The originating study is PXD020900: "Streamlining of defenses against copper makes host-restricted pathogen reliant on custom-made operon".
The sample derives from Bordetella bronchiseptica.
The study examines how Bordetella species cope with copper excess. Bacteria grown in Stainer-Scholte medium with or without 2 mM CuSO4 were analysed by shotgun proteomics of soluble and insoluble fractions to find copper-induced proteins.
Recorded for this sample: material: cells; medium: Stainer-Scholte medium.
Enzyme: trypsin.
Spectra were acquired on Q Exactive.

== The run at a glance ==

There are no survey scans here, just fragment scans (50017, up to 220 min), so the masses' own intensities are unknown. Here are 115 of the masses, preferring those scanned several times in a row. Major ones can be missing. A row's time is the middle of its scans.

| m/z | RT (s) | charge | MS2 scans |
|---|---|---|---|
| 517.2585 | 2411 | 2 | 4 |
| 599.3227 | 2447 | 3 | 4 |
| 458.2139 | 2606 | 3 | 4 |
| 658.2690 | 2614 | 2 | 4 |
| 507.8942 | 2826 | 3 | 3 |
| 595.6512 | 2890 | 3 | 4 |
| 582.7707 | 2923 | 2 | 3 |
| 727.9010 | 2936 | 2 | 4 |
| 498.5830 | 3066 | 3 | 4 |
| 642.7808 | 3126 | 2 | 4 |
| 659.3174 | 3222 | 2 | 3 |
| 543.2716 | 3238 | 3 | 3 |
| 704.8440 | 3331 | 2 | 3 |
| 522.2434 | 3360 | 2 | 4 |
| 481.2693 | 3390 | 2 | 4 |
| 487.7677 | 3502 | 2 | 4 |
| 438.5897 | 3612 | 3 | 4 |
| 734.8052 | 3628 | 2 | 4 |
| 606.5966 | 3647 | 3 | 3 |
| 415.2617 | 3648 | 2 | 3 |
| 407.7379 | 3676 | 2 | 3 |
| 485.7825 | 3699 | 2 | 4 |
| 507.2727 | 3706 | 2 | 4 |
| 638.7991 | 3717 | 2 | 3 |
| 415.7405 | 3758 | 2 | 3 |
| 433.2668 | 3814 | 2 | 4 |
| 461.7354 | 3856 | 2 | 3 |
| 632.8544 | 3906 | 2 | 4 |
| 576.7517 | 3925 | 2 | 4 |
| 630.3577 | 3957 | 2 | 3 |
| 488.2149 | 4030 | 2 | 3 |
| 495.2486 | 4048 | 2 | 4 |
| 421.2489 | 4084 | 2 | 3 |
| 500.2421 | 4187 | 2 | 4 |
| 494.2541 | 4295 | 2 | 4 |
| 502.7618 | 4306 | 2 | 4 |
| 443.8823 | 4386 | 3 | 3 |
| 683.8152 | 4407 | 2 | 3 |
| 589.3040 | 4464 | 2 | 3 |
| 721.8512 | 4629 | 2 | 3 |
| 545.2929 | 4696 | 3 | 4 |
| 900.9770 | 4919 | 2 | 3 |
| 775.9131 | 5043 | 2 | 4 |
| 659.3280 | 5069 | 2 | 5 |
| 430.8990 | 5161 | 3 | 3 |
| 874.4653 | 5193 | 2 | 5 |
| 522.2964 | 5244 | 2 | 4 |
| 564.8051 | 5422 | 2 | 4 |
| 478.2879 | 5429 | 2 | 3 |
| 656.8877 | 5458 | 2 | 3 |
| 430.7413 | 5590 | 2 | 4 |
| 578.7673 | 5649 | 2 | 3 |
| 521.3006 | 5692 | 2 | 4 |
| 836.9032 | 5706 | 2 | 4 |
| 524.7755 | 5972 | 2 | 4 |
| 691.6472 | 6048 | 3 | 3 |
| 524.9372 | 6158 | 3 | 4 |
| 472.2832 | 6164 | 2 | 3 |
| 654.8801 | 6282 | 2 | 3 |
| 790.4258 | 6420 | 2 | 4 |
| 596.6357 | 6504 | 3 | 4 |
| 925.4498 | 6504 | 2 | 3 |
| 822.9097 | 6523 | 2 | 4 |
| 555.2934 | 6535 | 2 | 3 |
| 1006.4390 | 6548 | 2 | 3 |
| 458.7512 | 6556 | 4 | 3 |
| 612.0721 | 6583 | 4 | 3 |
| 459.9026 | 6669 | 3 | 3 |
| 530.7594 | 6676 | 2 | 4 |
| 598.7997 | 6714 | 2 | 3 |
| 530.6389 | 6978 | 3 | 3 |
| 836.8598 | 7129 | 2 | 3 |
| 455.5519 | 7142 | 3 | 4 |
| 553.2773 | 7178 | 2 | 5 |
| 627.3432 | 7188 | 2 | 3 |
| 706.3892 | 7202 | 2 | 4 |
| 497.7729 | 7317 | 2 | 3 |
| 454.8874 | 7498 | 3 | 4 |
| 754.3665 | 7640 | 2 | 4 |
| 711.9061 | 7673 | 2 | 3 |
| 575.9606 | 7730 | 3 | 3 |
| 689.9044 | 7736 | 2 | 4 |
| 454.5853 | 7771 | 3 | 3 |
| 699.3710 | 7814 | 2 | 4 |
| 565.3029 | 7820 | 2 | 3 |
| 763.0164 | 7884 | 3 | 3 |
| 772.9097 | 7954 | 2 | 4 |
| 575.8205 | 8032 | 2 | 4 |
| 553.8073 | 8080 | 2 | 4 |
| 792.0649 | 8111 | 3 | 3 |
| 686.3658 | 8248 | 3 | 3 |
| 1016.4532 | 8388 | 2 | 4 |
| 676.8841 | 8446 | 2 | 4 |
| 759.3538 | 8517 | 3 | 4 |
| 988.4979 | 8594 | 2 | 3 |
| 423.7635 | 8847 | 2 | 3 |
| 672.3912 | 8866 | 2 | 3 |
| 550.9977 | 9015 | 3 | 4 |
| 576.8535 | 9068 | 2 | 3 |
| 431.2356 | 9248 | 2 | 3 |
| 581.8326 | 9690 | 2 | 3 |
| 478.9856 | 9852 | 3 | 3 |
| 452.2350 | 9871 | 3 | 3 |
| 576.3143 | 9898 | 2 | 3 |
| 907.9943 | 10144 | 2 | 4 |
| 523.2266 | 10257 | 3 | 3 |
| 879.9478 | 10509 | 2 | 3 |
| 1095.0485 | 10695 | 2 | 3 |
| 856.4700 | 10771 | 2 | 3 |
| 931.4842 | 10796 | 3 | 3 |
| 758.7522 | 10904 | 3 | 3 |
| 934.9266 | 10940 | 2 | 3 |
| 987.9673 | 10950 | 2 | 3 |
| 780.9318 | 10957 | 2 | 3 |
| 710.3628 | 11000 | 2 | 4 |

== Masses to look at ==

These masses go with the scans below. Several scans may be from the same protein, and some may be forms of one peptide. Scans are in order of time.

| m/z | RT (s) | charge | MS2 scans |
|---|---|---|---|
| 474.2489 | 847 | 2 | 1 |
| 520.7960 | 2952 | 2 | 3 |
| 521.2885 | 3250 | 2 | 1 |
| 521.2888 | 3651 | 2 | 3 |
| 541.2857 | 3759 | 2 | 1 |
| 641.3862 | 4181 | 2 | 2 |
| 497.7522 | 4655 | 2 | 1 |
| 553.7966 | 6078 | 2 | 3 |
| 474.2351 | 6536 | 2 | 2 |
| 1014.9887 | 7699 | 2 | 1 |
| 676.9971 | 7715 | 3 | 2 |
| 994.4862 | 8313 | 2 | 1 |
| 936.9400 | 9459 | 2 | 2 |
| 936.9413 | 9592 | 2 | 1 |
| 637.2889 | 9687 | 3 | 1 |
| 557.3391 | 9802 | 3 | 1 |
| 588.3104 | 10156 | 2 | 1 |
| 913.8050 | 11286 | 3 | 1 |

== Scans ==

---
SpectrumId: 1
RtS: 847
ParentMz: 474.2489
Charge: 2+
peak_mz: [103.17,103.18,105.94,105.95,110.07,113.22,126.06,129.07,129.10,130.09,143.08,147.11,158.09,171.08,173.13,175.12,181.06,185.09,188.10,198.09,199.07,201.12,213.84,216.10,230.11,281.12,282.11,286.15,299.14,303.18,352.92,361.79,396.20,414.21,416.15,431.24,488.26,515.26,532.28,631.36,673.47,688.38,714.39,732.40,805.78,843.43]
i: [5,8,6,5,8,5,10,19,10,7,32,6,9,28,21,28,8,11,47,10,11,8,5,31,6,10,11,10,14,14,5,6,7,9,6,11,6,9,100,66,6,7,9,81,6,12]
Top hit: NTTVTQQR - firm
Assigned peaks:
mz,ion
532.28,y4
732.40,y6
631.36,y5
188.10,a2
216.10,b2
175.12,y1
173.13,internal TV-CO
299.14,b3-H2O
303.18,y2
431.24,y3
199.07,b2-NH3
286.15,y2-NH3
198.09,b2-H2O
414.21,y3-NH3
714.39,y6-H2O
515.26,y4-NH3
158.09,y1-NH3
201.12,internal TV
230.11,internal TQ

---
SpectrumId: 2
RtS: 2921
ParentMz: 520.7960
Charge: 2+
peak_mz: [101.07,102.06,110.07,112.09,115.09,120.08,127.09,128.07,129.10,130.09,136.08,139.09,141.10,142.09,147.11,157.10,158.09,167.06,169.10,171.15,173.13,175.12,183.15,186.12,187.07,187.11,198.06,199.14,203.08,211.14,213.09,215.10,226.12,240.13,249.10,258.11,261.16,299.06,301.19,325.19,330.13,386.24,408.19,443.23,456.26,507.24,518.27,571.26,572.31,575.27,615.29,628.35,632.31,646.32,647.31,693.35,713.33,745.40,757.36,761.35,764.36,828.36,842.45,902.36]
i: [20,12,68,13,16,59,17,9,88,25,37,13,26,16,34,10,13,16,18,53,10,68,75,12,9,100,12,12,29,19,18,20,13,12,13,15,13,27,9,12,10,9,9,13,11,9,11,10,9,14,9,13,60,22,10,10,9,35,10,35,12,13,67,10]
Top hit: VVPLNSQQR - firm
Assigned peaks:
mz,ion
175.12,y1
842.45,y7
632.31,y5
171.15,a2
745.40,y6
101.07,immonium Q
158.09,y1-NH3
112.09,immonium R-NH3
199.14,b2
325.19,internal PLN
518.27,y4
615.29,y5-NH3

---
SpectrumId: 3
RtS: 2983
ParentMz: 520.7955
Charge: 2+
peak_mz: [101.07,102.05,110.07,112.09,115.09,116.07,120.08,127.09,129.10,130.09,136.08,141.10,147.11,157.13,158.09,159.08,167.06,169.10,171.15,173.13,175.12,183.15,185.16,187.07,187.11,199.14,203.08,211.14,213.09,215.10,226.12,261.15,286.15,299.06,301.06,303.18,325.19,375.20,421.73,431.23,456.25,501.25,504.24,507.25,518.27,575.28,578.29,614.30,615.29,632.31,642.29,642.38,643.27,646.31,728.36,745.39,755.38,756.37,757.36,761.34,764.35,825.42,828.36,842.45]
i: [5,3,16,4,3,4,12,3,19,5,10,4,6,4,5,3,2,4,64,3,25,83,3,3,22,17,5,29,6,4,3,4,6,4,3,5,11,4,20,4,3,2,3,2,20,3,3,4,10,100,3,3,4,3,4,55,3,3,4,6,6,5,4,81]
Same precursor as scan 2. Recurring here: that scan's b2, y1, y4, y5, y6 and y7.
Top hit: VVPLNSQQR - firm
Assigned peaks:
mz,ion
632.31,y5
183.15,internal PL-CO
842.45,y7
171.15,a2
745.39,y6
211.14,internal PL
175.12,y1
421.73,y7 2+
518.27,y4
199.14,b2
325.19,internal PLN
615.29,y5-NH3
286.15,y2-NH3
825.42,y7-NH3
303.18,y2
158.09,y1-NH3
101.07,immonium Q
112.09,immonium R-NH3
614.30,y5-H2O
431.23,y3

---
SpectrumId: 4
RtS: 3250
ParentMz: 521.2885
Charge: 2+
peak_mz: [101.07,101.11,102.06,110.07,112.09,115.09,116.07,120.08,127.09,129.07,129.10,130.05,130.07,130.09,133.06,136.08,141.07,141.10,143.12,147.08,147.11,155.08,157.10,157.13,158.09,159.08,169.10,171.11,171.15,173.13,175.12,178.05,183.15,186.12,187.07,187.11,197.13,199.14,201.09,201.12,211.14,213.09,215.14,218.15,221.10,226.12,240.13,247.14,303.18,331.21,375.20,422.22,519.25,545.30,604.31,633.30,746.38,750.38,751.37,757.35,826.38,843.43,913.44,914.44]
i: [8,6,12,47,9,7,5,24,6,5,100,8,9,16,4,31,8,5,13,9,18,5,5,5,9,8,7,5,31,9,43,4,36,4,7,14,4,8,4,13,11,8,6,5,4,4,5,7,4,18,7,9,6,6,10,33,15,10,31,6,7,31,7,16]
Against scan 2, the neutral mass is about 0.98 Da heavier. Shared peaks include scan 2's b2 and y1. Moved by the same mass: scan 2's y4 to 519.25, y5 to 633.30, y6 to 746.38, y7 to 843.43.
Top hit: VVPLNSQ(deam)QR - fair / VVPLNSQQ(deam)R - speculative / VVPLN(deam)SQQR - speculative
The fragments leave the site open.
Assigned peaks (best match):
mz,ion
175.12,y1
633.30,y5
843.43,y7
171.15,a2
746.38,y6
422.22,y7 2+
158.09,y1-NH3
112.09,immonium R-NH3
199.14,b2
101.07,immonium Q
519.25,y4
303.18,y2

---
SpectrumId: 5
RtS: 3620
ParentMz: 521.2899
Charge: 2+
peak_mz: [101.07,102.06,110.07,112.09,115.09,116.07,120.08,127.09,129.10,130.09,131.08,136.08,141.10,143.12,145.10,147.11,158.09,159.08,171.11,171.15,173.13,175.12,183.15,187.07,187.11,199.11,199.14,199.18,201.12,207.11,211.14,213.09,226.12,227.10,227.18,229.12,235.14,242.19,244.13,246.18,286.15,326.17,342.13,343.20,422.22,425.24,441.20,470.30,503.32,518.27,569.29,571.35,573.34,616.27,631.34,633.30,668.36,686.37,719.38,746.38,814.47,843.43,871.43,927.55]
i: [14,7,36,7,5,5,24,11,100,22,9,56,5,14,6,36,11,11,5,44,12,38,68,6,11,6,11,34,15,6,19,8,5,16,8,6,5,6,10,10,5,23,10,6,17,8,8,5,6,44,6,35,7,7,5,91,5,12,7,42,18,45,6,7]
Against scan 2, this peptide measures about 0.99 Da heavier. Recurring here: that scan's b2, y1 and y4. Shifted by that mass: scan 2's y5 to 633.30, y6 to 746.38, y7 to 843.43.
Top hit: VVPLN(deam)SQQR - firm
Assigned peaks:
mz,ion
633.30,y5
843.43,y7
518.27,y4
171.15,a2
746.38,y6
175.12,y1
326.17,internal PLN(deam)
422.22,y7 2+
101.07,immonium Q
199.14,b2
158.09,y1-NH3
425.24,internal VPLN(deam)
112.09,immonium R-NH3
616.27,y5-NH3
286.15,y2-NH3

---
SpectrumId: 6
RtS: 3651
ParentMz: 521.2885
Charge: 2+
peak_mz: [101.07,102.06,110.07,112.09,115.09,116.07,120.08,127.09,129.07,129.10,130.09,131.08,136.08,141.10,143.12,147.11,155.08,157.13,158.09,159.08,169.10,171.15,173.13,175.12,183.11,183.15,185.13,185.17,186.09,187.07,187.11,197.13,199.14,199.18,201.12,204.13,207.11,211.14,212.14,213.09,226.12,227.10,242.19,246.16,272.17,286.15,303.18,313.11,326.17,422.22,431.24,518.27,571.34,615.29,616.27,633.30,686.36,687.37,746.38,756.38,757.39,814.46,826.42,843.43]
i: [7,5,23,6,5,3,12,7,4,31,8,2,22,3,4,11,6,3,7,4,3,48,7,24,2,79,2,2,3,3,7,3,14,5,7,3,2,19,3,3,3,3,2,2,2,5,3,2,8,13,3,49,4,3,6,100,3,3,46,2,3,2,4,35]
The same precursor as scan 5. Recurring here: that scan's b2, y1, y4, y5, y6, y7 and y7 2+.
Top hit: VVPLN(deam)SQQR - firm
Assigned peaks:
mz,ion
633.30,y5
183.15,internal PL-CO
518.27,y4
171.15,a2
746.38,y6
843.43,y7
175.12,y1
211.14,internal PL
199.14,b2
422.22,y7 2+
326.17,internal PLN(deam)
101.07,immonium Q
158.09,y1-NH3
616.27,y5-NH3
112.09,immonium R-NH3
286.15,y2-NH3
303.18,y2
615.29,y5-H2O
197.13,internal VP
431.24,y3

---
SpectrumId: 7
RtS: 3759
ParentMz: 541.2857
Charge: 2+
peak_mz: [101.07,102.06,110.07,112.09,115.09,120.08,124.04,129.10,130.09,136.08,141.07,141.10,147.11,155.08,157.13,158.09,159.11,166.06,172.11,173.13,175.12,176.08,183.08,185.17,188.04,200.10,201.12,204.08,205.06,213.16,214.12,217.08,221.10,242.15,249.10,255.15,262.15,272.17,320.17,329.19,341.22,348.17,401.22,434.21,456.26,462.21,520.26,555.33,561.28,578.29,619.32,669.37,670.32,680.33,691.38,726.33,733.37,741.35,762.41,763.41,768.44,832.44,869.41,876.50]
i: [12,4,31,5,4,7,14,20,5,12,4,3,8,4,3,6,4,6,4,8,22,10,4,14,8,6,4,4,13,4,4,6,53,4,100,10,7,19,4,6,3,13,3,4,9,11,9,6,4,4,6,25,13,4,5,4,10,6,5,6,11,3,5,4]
Top hit: VIQAPGDEPR - firm
Assigned peaks:
mz,ion
175.12,y1
272.17,y2
185.17,a2
670.32,y6
101.07,immonium Q
255.15,y2-NH3
158.09,y1-NH3
741.35,y7
112.09,immonium R-NH3
869.41,y8
213.16,b2
102.06,immonium E
401.22,y3
341.22,b3

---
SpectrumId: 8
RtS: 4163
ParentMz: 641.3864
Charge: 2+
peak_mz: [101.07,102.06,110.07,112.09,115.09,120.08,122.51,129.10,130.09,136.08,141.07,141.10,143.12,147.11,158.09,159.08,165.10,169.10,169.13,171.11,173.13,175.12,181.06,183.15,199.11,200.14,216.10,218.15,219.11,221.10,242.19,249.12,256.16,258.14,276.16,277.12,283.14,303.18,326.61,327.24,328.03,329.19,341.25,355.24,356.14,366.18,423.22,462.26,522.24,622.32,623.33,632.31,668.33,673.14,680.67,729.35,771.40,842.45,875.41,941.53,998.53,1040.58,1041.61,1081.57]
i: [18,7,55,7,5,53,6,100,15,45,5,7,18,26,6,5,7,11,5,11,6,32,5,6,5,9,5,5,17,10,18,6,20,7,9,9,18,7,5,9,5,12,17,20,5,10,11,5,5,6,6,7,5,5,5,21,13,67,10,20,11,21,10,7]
Compared with scan 2, the neutral mass is about 241.18 Da heavier. Recurring here: that scan's y1, y5 and y7.
Top hit: IKVVPLNSQQR - firm
Assigned peaks:
mz,ion
842.45,y7
175.12,y1
1040.58,y9
101.07,immonium Q
242.19,b2
341.25,b3
327.24,internal KVV
303.18,y2
632.31,y5
112.09,immonium R-NH3
158.09,y1-NH3
462.26,y8-H2O 2+

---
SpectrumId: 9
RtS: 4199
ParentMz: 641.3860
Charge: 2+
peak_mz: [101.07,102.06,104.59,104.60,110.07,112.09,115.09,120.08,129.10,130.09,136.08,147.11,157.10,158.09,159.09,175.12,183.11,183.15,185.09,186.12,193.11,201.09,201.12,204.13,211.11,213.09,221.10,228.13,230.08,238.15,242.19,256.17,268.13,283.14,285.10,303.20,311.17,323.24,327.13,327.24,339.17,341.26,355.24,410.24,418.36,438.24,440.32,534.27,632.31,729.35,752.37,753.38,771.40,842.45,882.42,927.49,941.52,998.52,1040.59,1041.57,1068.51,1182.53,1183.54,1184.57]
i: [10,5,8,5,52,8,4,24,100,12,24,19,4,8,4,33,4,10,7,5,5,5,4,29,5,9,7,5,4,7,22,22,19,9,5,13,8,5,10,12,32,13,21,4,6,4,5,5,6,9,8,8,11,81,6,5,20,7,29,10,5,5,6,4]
Same precursor as scan 8. Recurring here: scan 8's b2, b3, y1, y5, y7 and y9.
Top hit: IKVVPLNSQQR - firm
Assigned peaks:
mz,ion
842.45,y7
175.12,y1
1040.59,y9
242.19,b2
941.52,y8
341.26,b3
327.24,internal KVV
101.07,immonium Q
112.09,immonium R-NH3
158.09,y1-NH3
632.31,y5
440.32,b4
323.24,b3-H2O

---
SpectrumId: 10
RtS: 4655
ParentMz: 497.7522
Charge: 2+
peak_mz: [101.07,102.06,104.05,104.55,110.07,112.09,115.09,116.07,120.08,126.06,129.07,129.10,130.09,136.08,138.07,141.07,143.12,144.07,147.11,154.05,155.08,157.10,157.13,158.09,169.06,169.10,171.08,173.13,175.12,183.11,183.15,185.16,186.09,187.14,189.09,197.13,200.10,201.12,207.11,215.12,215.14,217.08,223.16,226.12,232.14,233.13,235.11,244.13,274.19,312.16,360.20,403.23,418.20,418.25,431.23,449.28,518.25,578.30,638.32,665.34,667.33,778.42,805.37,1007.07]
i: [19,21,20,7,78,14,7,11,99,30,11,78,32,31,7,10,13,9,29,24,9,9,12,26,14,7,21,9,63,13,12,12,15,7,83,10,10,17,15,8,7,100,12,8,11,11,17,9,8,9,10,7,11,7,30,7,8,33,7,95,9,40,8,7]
Top hit: SEISFAQGR - firm
Assigned peaks:
mz,ion
217.08,b2
120.08,immonium F
665.34,y6
189.09,a2
175.12,y1
778.42,y7
578.30,y5
431.23,y4
158.09,y1-NH3
102.06,immonium E
101.07,immonium Q
235.11,internal SF
201.12,internal IS
207.11,internal SF-CO
186.09,internal QG
112.09,immonium R-NH3
183.11,internal IS-H2O
232.14,y2
360.20,y3
200.10,internal AQ
173.13,internal IS-CO
312.16,b3-H2O
215.12,y2-NH3

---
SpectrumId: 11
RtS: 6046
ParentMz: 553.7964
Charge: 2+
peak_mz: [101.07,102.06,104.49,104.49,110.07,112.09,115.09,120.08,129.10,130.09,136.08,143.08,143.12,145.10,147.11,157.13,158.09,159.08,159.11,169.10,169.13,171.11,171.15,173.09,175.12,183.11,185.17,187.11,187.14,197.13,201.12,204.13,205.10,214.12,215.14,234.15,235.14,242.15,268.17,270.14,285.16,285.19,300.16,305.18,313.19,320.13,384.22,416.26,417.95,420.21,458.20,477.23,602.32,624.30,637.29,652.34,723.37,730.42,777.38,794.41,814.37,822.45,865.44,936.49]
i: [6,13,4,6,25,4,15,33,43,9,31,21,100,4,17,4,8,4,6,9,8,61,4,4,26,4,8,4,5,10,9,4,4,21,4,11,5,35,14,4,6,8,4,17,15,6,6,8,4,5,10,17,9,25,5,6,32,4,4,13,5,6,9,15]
Top hit: AVAAAVFGDASK - firm
Assigned peaks:
mz,ion
143.12,a2
171.11,b2
129.10,y1-H2O
242.15,b3
120.08,immonium F
723.37,y7
624.30,y6
214.12,internal AAA
143.08,internal AA
305.18,y3
477.23,y5
147.11,y1
936.49,y10
313.19,b4
115.09,internal AA-CO
794.41,y8
234.15,y2
130.09,y1-NH3
865.44,y9
285.19,a4
384.22,b5
320.13,internal FGD
420.21,y4
205.10,internal FG
159.08,internal AS
777.38,y8-NH3
Likely interfering peptide: RGEDIENLKADLQR, 3+, precursor 552.96. Ions: y1 175.12, y3 416.26, b4 458.20, y5 602.32, y6 730.42, b7 814.37

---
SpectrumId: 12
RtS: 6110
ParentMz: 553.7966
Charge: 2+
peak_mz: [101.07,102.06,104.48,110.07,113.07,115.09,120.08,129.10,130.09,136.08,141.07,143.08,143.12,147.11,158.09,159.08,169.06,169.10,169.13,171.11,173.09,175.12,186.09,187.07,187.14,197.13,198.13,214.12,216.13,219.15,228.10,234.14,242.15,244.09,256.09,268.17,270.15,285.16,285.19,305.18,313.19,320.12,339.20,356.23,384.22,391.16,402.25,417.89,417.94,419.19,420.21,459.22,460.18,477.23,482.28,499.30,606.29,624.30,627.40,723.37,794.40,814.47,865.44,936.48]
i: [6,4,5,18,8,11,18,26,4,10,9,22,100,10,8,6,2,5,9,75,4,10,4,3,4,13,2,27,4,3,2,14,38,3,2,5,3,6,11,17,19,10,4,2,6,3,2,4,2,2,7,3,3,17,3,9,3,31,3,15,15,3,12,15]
Same precursor as scan 11. The peaks in common include that scan's y3, y4, y5, y6, y7, y8, y9 and y10.
Top hit: AVAAAVFGDASK - firm
Assigned peaks:
mz,ion
143.12,a2
171.11,b2
242.15,b3
624.30,y6
214.12,internal AAA
129.10,y1-H2O
143.08,internal AA
313.19,b4
120.08,immonium F
477.23,y5
305.18,y3
936.48,y10
723.37,y7
794.40,y8
234.14,y2
865.44,y9
115.09,internal AA-CO
285.19,a4
147.11,y1
320.12,internal FGD
141.07,internal AS-H2O
420.21,y4
384.22,b5
159.08,internal AS
216.13,y2-H2O
130.09,y1-NH3
391.16,internal FGDA
606.29,y6-H2O
187.07,internal DA
244.09,internal GDA
459.22,y5-H2O
356.23,a5
419.19,internal VFGD

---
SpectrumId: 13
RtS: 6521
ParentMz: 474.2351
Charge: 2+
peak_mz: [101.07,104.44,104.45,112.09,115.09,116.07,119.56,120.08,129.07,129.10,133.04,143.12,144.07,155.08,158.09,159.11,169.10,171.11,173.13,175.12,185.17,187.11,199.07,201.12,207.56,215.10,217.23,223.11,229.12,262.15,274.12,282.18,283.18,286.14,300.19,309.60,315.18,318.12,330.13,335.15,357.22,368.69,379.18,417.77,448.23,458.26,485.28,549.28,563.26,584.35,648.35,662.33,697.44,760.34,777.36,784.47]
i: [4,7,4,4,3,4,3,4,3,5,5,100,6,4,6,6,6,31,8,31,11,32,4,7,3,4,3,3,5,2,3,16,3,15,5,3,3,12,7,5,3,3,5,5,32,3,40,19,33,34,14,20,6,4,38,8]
Top hit: GLDVDLC(cam)R - firm
Assigned peaks:
mz,ion
143.12,a2
777.36,y6
563.26,y4
448.23,y3
175.12,y1
171.11,b2
662.33,y5
286.14,b3
318.12,y2-NH3
330.13,internal DVD
201.12,internal LD-CO
158.09,y1-NH3
229.12,internal LD
133.04,immonium C(cam)
335.15,y2
112.09,immonium R-NH3
215.10,internal DV
760.34,y6-NH3
274.12,internal LC(cam)
Likely interfering peptide: VSIVGIGM(ox)R, 2+, precursor 474.27. Ions: b2 187.11, b3 300.19, y3 379.18, y5 549.28, y6 648.35

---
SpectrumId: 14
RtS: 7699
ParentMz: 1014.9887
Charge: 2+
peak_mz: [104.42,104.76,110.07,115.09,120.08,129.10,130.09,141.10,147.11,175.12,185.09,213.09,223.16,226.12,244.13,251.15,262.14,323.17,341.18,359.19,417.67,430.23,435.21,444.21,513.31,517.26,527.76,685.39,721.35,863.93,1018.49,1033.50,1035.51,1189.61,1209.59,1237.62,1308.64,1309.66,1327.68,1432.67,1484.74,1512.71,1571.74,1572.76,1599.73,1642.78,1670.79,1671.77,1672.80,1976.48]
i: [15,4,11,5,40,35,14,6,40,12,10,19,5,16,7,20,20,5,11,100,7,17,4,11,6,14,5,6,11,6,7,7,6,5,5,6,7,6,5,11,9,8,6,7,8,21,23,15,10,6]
Top hit: RGTVVC(cam)GTTTGFAGFSAPDK - good
Assigned peaks:
mz,ion
359.19,y3
120.08,immonium F
147.11,y1
129.10,y1-H2O
1670.79,b17
1642.78,a17
262.14,y2
213.09,internal PD
430.23,y4
130.09,y1-NH3
517.26,y5
341.18,y3-H2O
721.35,y7
185.09,internal PD-CO
1599.73,b16
1512.71,b15
1033.50,b10
1308.64,b13
244.13,y2-H2O
1237.62,b12
513.31,b5

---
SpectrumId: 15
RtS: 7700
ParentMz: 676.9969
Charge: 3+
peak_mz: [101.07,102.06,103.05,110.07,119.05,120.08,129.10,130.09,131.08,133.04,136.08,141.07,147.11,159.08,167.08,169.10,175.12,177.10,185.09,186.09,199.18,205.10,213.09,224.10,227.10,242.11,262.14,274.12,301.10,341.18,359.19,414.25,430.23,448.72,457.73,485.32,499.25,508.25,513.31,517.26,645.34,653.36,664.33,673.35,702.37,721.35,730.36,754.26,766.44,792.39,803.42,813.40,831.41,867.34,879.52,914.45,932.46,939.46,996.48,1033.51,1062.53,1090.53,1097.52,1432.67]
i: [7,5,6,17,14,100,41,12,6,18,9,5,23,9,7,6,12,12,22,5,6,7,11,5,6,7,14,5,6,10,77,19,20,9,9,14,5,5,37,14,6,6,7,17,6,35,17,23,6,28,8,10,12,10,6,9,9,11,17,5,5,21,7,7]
The same neutral mass as scan 14, at another charge and at about the same time. Shared peaks include scan 14's b5, b10, y1, y2, y3, y4, y5 and y7.
Top hit: RGTVVC(cam)GTTTGFAGFSAPDK - firm
Assigned peaks:
mz,ion
120.08,immonium F
359.19,y3
129.10,y1-H2O
513.31,b5
721.35,y7
792.39,y8
147.11,y1
185.09,internal PD-CO
1090.53,b11
430.23,y4
414.25,b4
133.04,immonium C(cam)
730.36,b7
996.48,y10
673.35,b6
517.26,y5
485.32,a5
262.14,y2
831.41,b8
130.09,y1-NH3
177.10,internal GF-CO
213.09,internal PD
939.46,y9
341.18,y3-H2O
813.40,b8-H2O
932.46,b9
159.08,internal GT
457.73,b9-H2O 2+
914.45,b9-H2O
803.42,a8
1097.52,y11
664.33,y6
205.10,internal GF
169.10,internal AP
131.08,internal GT-CO
702.37,a7
141.07,internal GT-H2O
508.25,b10-H2O 2+
1062.53,a11
499.25,y5-H2O
1033.51,b10

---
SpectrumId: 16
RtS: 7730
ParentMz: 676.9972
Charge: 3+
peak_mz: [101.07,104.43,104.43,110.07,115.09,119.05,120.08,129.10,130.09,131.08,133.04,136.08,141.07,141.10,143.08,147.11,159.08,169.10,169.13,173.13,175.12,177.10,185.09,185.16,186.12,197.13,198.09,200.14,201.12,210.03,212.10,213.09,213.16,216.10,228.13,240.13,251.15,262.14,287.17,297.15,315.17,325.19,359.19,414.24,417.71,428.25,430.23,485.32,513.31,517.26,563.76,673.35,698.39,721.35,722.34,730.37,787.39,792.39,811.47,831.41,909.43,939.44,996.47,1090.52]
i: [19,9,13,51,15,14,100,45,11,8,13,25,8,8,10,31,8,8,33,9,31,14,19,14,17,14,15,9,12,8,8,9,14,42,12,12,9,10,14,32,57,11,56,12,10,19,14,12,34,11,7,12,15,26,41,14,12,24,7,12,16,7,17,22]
The same precursor as scan 15. Recurring here: scan 15's y1, y2, y3, y4, y5, y7, y8 and y10.
Top hit: RGTVVC(cam)GTTTGFAGFSAPDK - firm
Assigned peaks:
mz,ion
120.08,immonium F
359.19,y3
129.10,y1-H2O
513.31,b5
147.11,y1
721.35,y7
792.39,y8
996.47,y10
430.23,y4
730.37,b7
133.04,immonium C(cam)
673.35,b6
485.32,a5
831.41,b8
414.24,b4
130.09,y1-NH3
517.26,y5
262.14,y2

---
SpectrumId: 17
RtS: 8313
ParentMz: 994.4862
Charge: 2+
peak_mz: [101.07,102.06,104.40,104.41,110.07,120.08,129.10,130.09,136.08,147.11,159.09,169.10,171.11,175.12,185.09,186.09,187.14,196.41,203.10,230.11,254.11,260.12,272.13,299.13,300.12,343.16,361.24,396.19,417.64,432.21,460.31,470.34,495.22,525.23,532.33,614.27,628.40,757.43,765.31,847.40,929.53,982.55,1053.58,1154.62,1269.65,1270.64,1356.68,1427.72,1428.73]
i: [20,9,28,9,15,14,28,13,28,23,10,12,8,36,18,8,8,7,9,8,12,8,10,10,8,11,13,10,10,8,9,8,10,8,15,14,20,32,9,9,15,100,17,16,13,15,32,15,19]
Top hit: TTSAAEASDTAPGAPQPFLR - firm
Assigned peaks:
mz,ion
982.55,y9
175.12,y1
757.43,y6
1356.68,y13
101.07,immonium Q
1428.73,y14 iso1
185.09,b2-H2O
1053.58,y10
1154.62,y11
532.33,y4
1427.72,y14
614.27,b7-H2O
120.08,immonium F
1269.65,y12
169.10,internal AP
343.16,b4-H2O
272.13,b3-H2O
203.10,b2
102.06,immonium E
432.21,b5
260.12,internal TSA
230.11,internal SAA

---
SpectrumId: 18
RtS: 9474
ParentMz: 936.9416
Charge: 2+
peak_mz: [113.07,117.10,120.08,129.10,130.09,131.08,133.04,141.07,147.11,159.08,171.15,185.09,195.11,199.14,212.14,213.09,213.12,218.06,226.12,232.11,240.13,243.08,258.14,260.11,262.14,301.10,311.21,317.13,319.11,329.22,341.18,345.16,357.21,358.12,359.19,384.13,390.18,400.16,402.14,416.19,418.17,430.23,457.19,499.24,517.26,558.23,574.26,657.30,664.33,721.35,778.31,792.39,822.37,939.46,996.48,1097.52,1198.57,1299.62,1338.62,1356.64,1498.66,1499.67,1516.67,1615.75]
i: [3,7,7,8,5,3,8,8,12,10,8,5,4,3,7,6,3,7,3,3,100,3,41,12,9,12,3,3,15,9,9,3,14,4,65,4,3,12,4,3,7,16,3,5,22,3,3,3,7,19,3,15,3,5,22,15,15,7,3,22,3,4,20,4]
Relative to scan 14, this peptide measures about 156.09 Da lighter. The peaks in common include that scan's y1, y2, y3, y4, y5 and y7. Moved by the same mass: scan 14's b5 to 357.21 (b4 here).
Top hit: GTVVC(cam)GTTTGFAGFSAPDK - firm
Assigned peaks:
mz,ion
240.13,b3-H2O
359.19,y3
258.14,b3
996.48,y10
517.26,y5
1516.67,y15
721.35,y7
430.23,y4
792.39,y8
1198.57,y12
319.11,internal C(cam)GT
1097.52,y11
357.21,b4
147.11,y1
301.10,internal C(cam)GT-H2O
260.11,internal VC(cam)
159.08,b2
262.14,y2
329.22,a4
341.18,y3-H2O
133.04,immonium C(cam)
171.15,internal VV-CO
129.10,y1-H2O
141.07,b2-H2O
664.33,y6
418.17,internal VC(cam)GT
218.06,internal C(cam)G
120.08,immonium F
1299.62,y13
213.09,internal PD
939.46,y9
185.09,internal PD-CO
130.09,y1-NH3
499.24,b5-H2O
1615.75,y16
1499.67,y15-H2O iso1
1498.66,y15-H2O
317.13,internal VC(cam)G
131.08,a2
657.30,b7-H2O
416.19,internal VVC(cam)G
574.26,b6
1338.62,b14-H2O
232.11,internal VC(cam)-CO
199.14,internal VV

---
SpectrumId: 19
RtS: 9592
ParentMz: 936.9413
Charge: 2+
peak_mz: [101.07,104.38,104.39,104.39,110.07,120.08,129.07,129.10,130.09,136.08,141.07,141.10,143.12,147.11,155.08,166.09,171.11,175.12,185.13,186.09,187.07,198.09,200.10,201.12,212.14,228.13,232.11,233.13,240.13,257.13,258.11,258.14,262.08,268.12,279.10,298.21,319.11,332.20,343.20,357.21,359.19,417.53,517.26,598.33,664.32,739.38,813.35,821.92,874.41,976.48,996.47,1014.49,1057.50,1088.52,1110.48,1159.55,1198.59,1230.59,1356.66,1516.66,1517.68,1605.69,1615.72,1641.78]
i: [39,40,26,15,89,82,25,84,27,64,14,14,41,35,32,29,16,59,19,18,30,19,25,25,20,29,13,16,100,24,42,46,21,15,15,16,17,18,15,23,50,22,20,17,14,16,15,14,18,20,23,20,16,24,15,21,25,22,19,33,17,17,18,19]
The same precursor as scan 18, but 2 min later. Shared peaks include scan 18's y1, y3, y5, y6, y10, y12, y15 and y16.
Top hit: GTVVC(cam)GTTTGFAGFSAPDK - firm
Assigned peaks:
mz,ion
240.13,b3-H2O
129.10,y1-H2O
120.08,immonium F
359.19,y3
258.14,b3
147.11,y1
1516.66,y15
130.09,y1-NH3
1198.59,y12
357.21,b4
996.47,y10
517.26,y5
1356.66,y14
1615.72,y16
319.11,internal C(cam)GT
141.07,b2-H2O
664.32,y6

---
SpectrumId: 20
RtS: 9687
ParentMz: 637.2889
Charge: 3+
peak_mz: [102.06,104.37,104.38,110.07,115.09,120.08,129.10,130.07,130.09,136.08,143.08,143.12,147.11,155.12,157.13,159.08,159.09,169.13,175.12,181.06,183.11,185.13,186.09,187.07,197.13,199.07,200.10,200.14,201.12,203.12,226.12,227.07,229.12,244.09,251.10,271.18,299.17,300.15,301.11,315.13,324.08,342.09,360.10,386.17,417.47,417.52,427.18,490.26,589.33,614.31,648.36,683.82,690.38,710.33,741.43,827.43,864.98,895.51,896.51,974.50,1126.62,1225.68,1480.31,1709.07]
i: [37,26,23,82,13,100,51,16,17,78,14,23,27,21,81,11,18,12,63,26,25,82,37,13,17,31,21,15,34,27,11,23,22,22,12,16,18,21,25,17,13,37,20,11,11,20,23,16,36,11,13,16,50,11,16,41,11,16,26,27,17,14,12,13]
Top hit: EDDLANDYFHTVSVER - firm
Assigned peaks:
mz,ion
120.08,immonium F
110.07,immonium H
136.08,immonium Y
175.12,y1
690.38,y6
827.43,y7
342.09,b3-H2O
102.06,a1
589.33,y5
974.50,y8
301.11,internal AND
227.07,b2-H2O
300.15,internal DLA
360.10,b3
299.17,internal LAN
490.26,y4
683.82,y11 2+
710.33,y12-H2O 2+

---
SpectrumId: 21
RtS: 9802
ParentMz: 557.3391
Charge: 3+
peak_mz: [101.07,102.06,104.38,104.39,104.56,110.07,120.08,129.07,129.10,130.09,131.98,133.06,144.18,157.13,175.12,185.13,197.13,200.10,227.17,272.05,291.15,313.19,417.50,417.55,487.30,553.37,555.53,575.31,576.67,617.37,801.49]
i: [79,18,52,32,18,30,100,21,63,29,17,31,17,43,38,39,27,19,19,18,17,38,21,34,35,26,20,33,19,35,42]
Top hit: unknown

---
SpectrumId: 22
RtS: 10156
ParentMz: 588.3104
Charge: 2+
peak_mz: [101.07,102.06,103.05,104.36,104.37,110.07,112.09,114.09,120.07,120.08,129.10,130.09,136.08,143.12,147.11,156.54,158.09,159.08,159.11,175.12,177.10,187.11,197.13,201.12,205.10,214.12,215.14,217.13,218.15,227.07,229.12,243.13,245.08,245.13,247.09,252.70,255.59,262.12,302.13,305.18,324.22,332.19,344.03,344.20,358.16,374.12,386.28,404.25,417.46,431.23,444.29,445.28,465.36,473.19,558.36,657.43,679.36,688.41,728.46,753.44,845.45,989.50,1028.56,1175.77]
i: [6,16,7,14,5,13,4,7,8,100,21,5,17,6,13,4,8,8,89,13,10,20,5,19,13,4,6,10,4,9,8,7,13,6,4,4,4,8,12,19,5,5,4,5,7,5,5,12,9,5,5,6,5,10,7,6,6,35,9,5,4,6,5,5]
Top hit: SVDIEDIVTGK - firm
Assigned peaks:
mz,ion
159.11,a2
129.10,y1-H2O
187.11,b2
305.18,y3
102.06,immonium E
147.11,y1
404.25,y4
302.13,b3
473.19,internal DIED
358.16,internal DIE
130.09,y1-NH3

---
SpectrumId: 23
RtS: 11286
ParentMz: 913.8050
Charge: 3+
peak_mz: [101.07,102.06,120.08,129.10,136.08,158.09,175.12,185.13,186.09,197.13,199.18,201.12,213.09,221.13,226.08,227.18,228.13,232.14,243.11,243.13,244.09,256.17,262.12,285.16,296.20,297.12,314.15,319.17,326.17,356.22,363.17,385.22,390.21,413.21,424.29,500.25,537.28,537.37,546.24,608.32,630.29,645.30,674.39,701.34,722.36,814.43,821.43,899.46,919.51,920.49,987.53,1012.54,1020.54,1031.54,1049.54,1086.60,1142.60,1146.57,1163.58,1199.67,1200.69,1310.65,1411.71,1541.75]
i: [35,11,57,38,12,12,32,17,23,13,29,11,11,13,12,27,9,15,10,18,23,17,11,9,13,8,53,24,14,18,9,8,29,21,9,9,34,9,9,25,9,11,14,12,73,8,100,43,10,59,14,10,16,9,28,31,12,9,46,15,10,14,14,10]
Top hit: ANQVSYKPVVIETFNEVVNAFASGR - firm
Assigned peaks:
mz,ion
821.43,y8
722.36,y7
920.49,y9
120.08,immonium F
314.15,b3
1163.58,y11
101.07,immonium Q
537.28,y5
175.12,y1
1086.60,b10
390.21,y4
1049.54,y10
608.32,y6
319.17,y3
244.09,internal NE
186.09,b2
413.21,b4
243.13,internal IE
232.14,y2
1199.67,b11
1411.71,y13
1310.65,y12
987.53,b9
197.13,internal PV
296.20,internal PVV
158.09,a2
226.08,internal NE-H2O
136.08,immonium Y
262.12,internal FN
102.06,immonium E
645.30,b6-H2O
243.11,internal NQ
228.13,internal QV
424.29,internal KPVV
285.16,internal VNA
363.17,internal TFN
500.25,b5
385.22,a4
297.12,b3-NH3

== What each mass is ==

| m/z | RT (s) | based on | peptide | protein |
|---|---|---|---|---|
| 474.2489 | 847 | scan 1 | NTTVTQQR | General L-amino acid-binding periplasmic protein AapJ (A0ABR4RH99) |
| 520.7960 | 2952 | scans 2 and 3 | VVPLNSQQR | General L-amino acid-binding periplasmic protein AapJ (A0ABR4RH99) |
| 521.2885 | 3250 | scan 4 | VVPLNSQ(deam)QR (site uncertain) | General L-amino acid-binding periplasmic protein AapJ (A0ABR4RH99) |
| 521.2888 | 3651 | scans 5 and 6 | VVPLN(deam)SQQR | General L-amino acid-binding periplasmic protein AapJ (A0ABR4RH99) |
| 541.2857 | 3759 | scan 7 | VIQAPGDEPR | Molybdopterin-binding domain of aldehyde dehydrogenase protein (A0ABR4R7Q4) |
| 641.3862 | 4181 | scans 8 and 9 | IKVVPLNSQQR | General L-amino acid-binding periplasmic protein AapJ (A0ABR4RH99) |
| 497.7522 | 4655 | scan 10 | SEISFAQGR | Molybdopterin-binding domain of aldehyde dehydrogenase protein (A0ABR4R7Q4) |
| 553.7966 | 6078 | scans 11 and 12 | AVAAAVFGDASK | General L-amino acid-binding periplasmic protein AapJ (A0ABR4RH99) |
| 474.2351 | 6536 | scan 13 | GLDVDLC(cam)R | General L-amino acid-binding periplasmic protein AapJ (A0ABR4RH99) |
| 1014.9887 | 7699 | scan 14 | RGTVVC(cam)GTTTGFAGFSAPDK | General L-amino acid-binding periplasmic protein AapJ (A0ABR4RH99) |
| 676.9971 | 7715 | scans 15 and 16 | RGTVVC(cam)GTTTGFAGFSAPDK | General L-amino acid-binding periplasmic protein AapJ (A0ABR4RH99) |
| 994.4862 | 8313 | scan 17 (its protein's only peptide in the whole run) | TTSAAEASDTAPGAPQPFLR | Transcriptional regulator (A0A0H3LVY5) (rests on one peptide) |
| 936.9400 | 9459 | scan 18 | GTVVC(cam)GTTTGFAGFSAPDK | General L-amino acid-binding periplasmic protein AapJ (A0ABR4RH99) |
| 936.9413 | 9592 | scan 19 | GTVVC(cam)GTTTGFAGFSAPDK | General L-amino acid-binding periplasmic protein AapJ (A0ABR4RH99) |
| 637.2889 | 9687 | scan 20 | EDDLANDYFHTVSVER | Molybdopterin-binding domain of aldehyde dehydrogenase protein (A0ABR4R7Q4) |
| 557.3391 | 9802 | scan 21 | unassigned | - |
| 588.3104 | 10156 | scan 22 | SVDIEDIVTGK | Molybdopterin-binding domain of aldehyde dehydrogenase protein (A0ABR4R7Q4) |
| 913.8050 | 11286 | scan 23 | ANQVSYKPVVIETFNEVVNAFASGR | General L-amino acid-binding periplasmic protein AapJ (A0ABR4RH99) |

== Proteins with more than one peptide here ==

- Scans 1, 2, 3, 4, 5, 6, 8, 9, 11, 12, 13, 14, 15, 16, 18, 19 and 23: 8 peptides of General L-amino acid-binding periplasmic protein AapJ (aapJ_3, A0ABR4RH99). These scans cover residues 31-50, 56-86, 101-108 and 164-188 of its 338 residues.
- Scans 7, 10, 20 and 22: 4 peptides of Molybdopterin-binding domain of aldehyde dehydrogenase protein (L490_0461, A0ABR4R7Q4). These scans cover residues 123-132, 231-241, 466-481 and 703-711 of its 783 residues.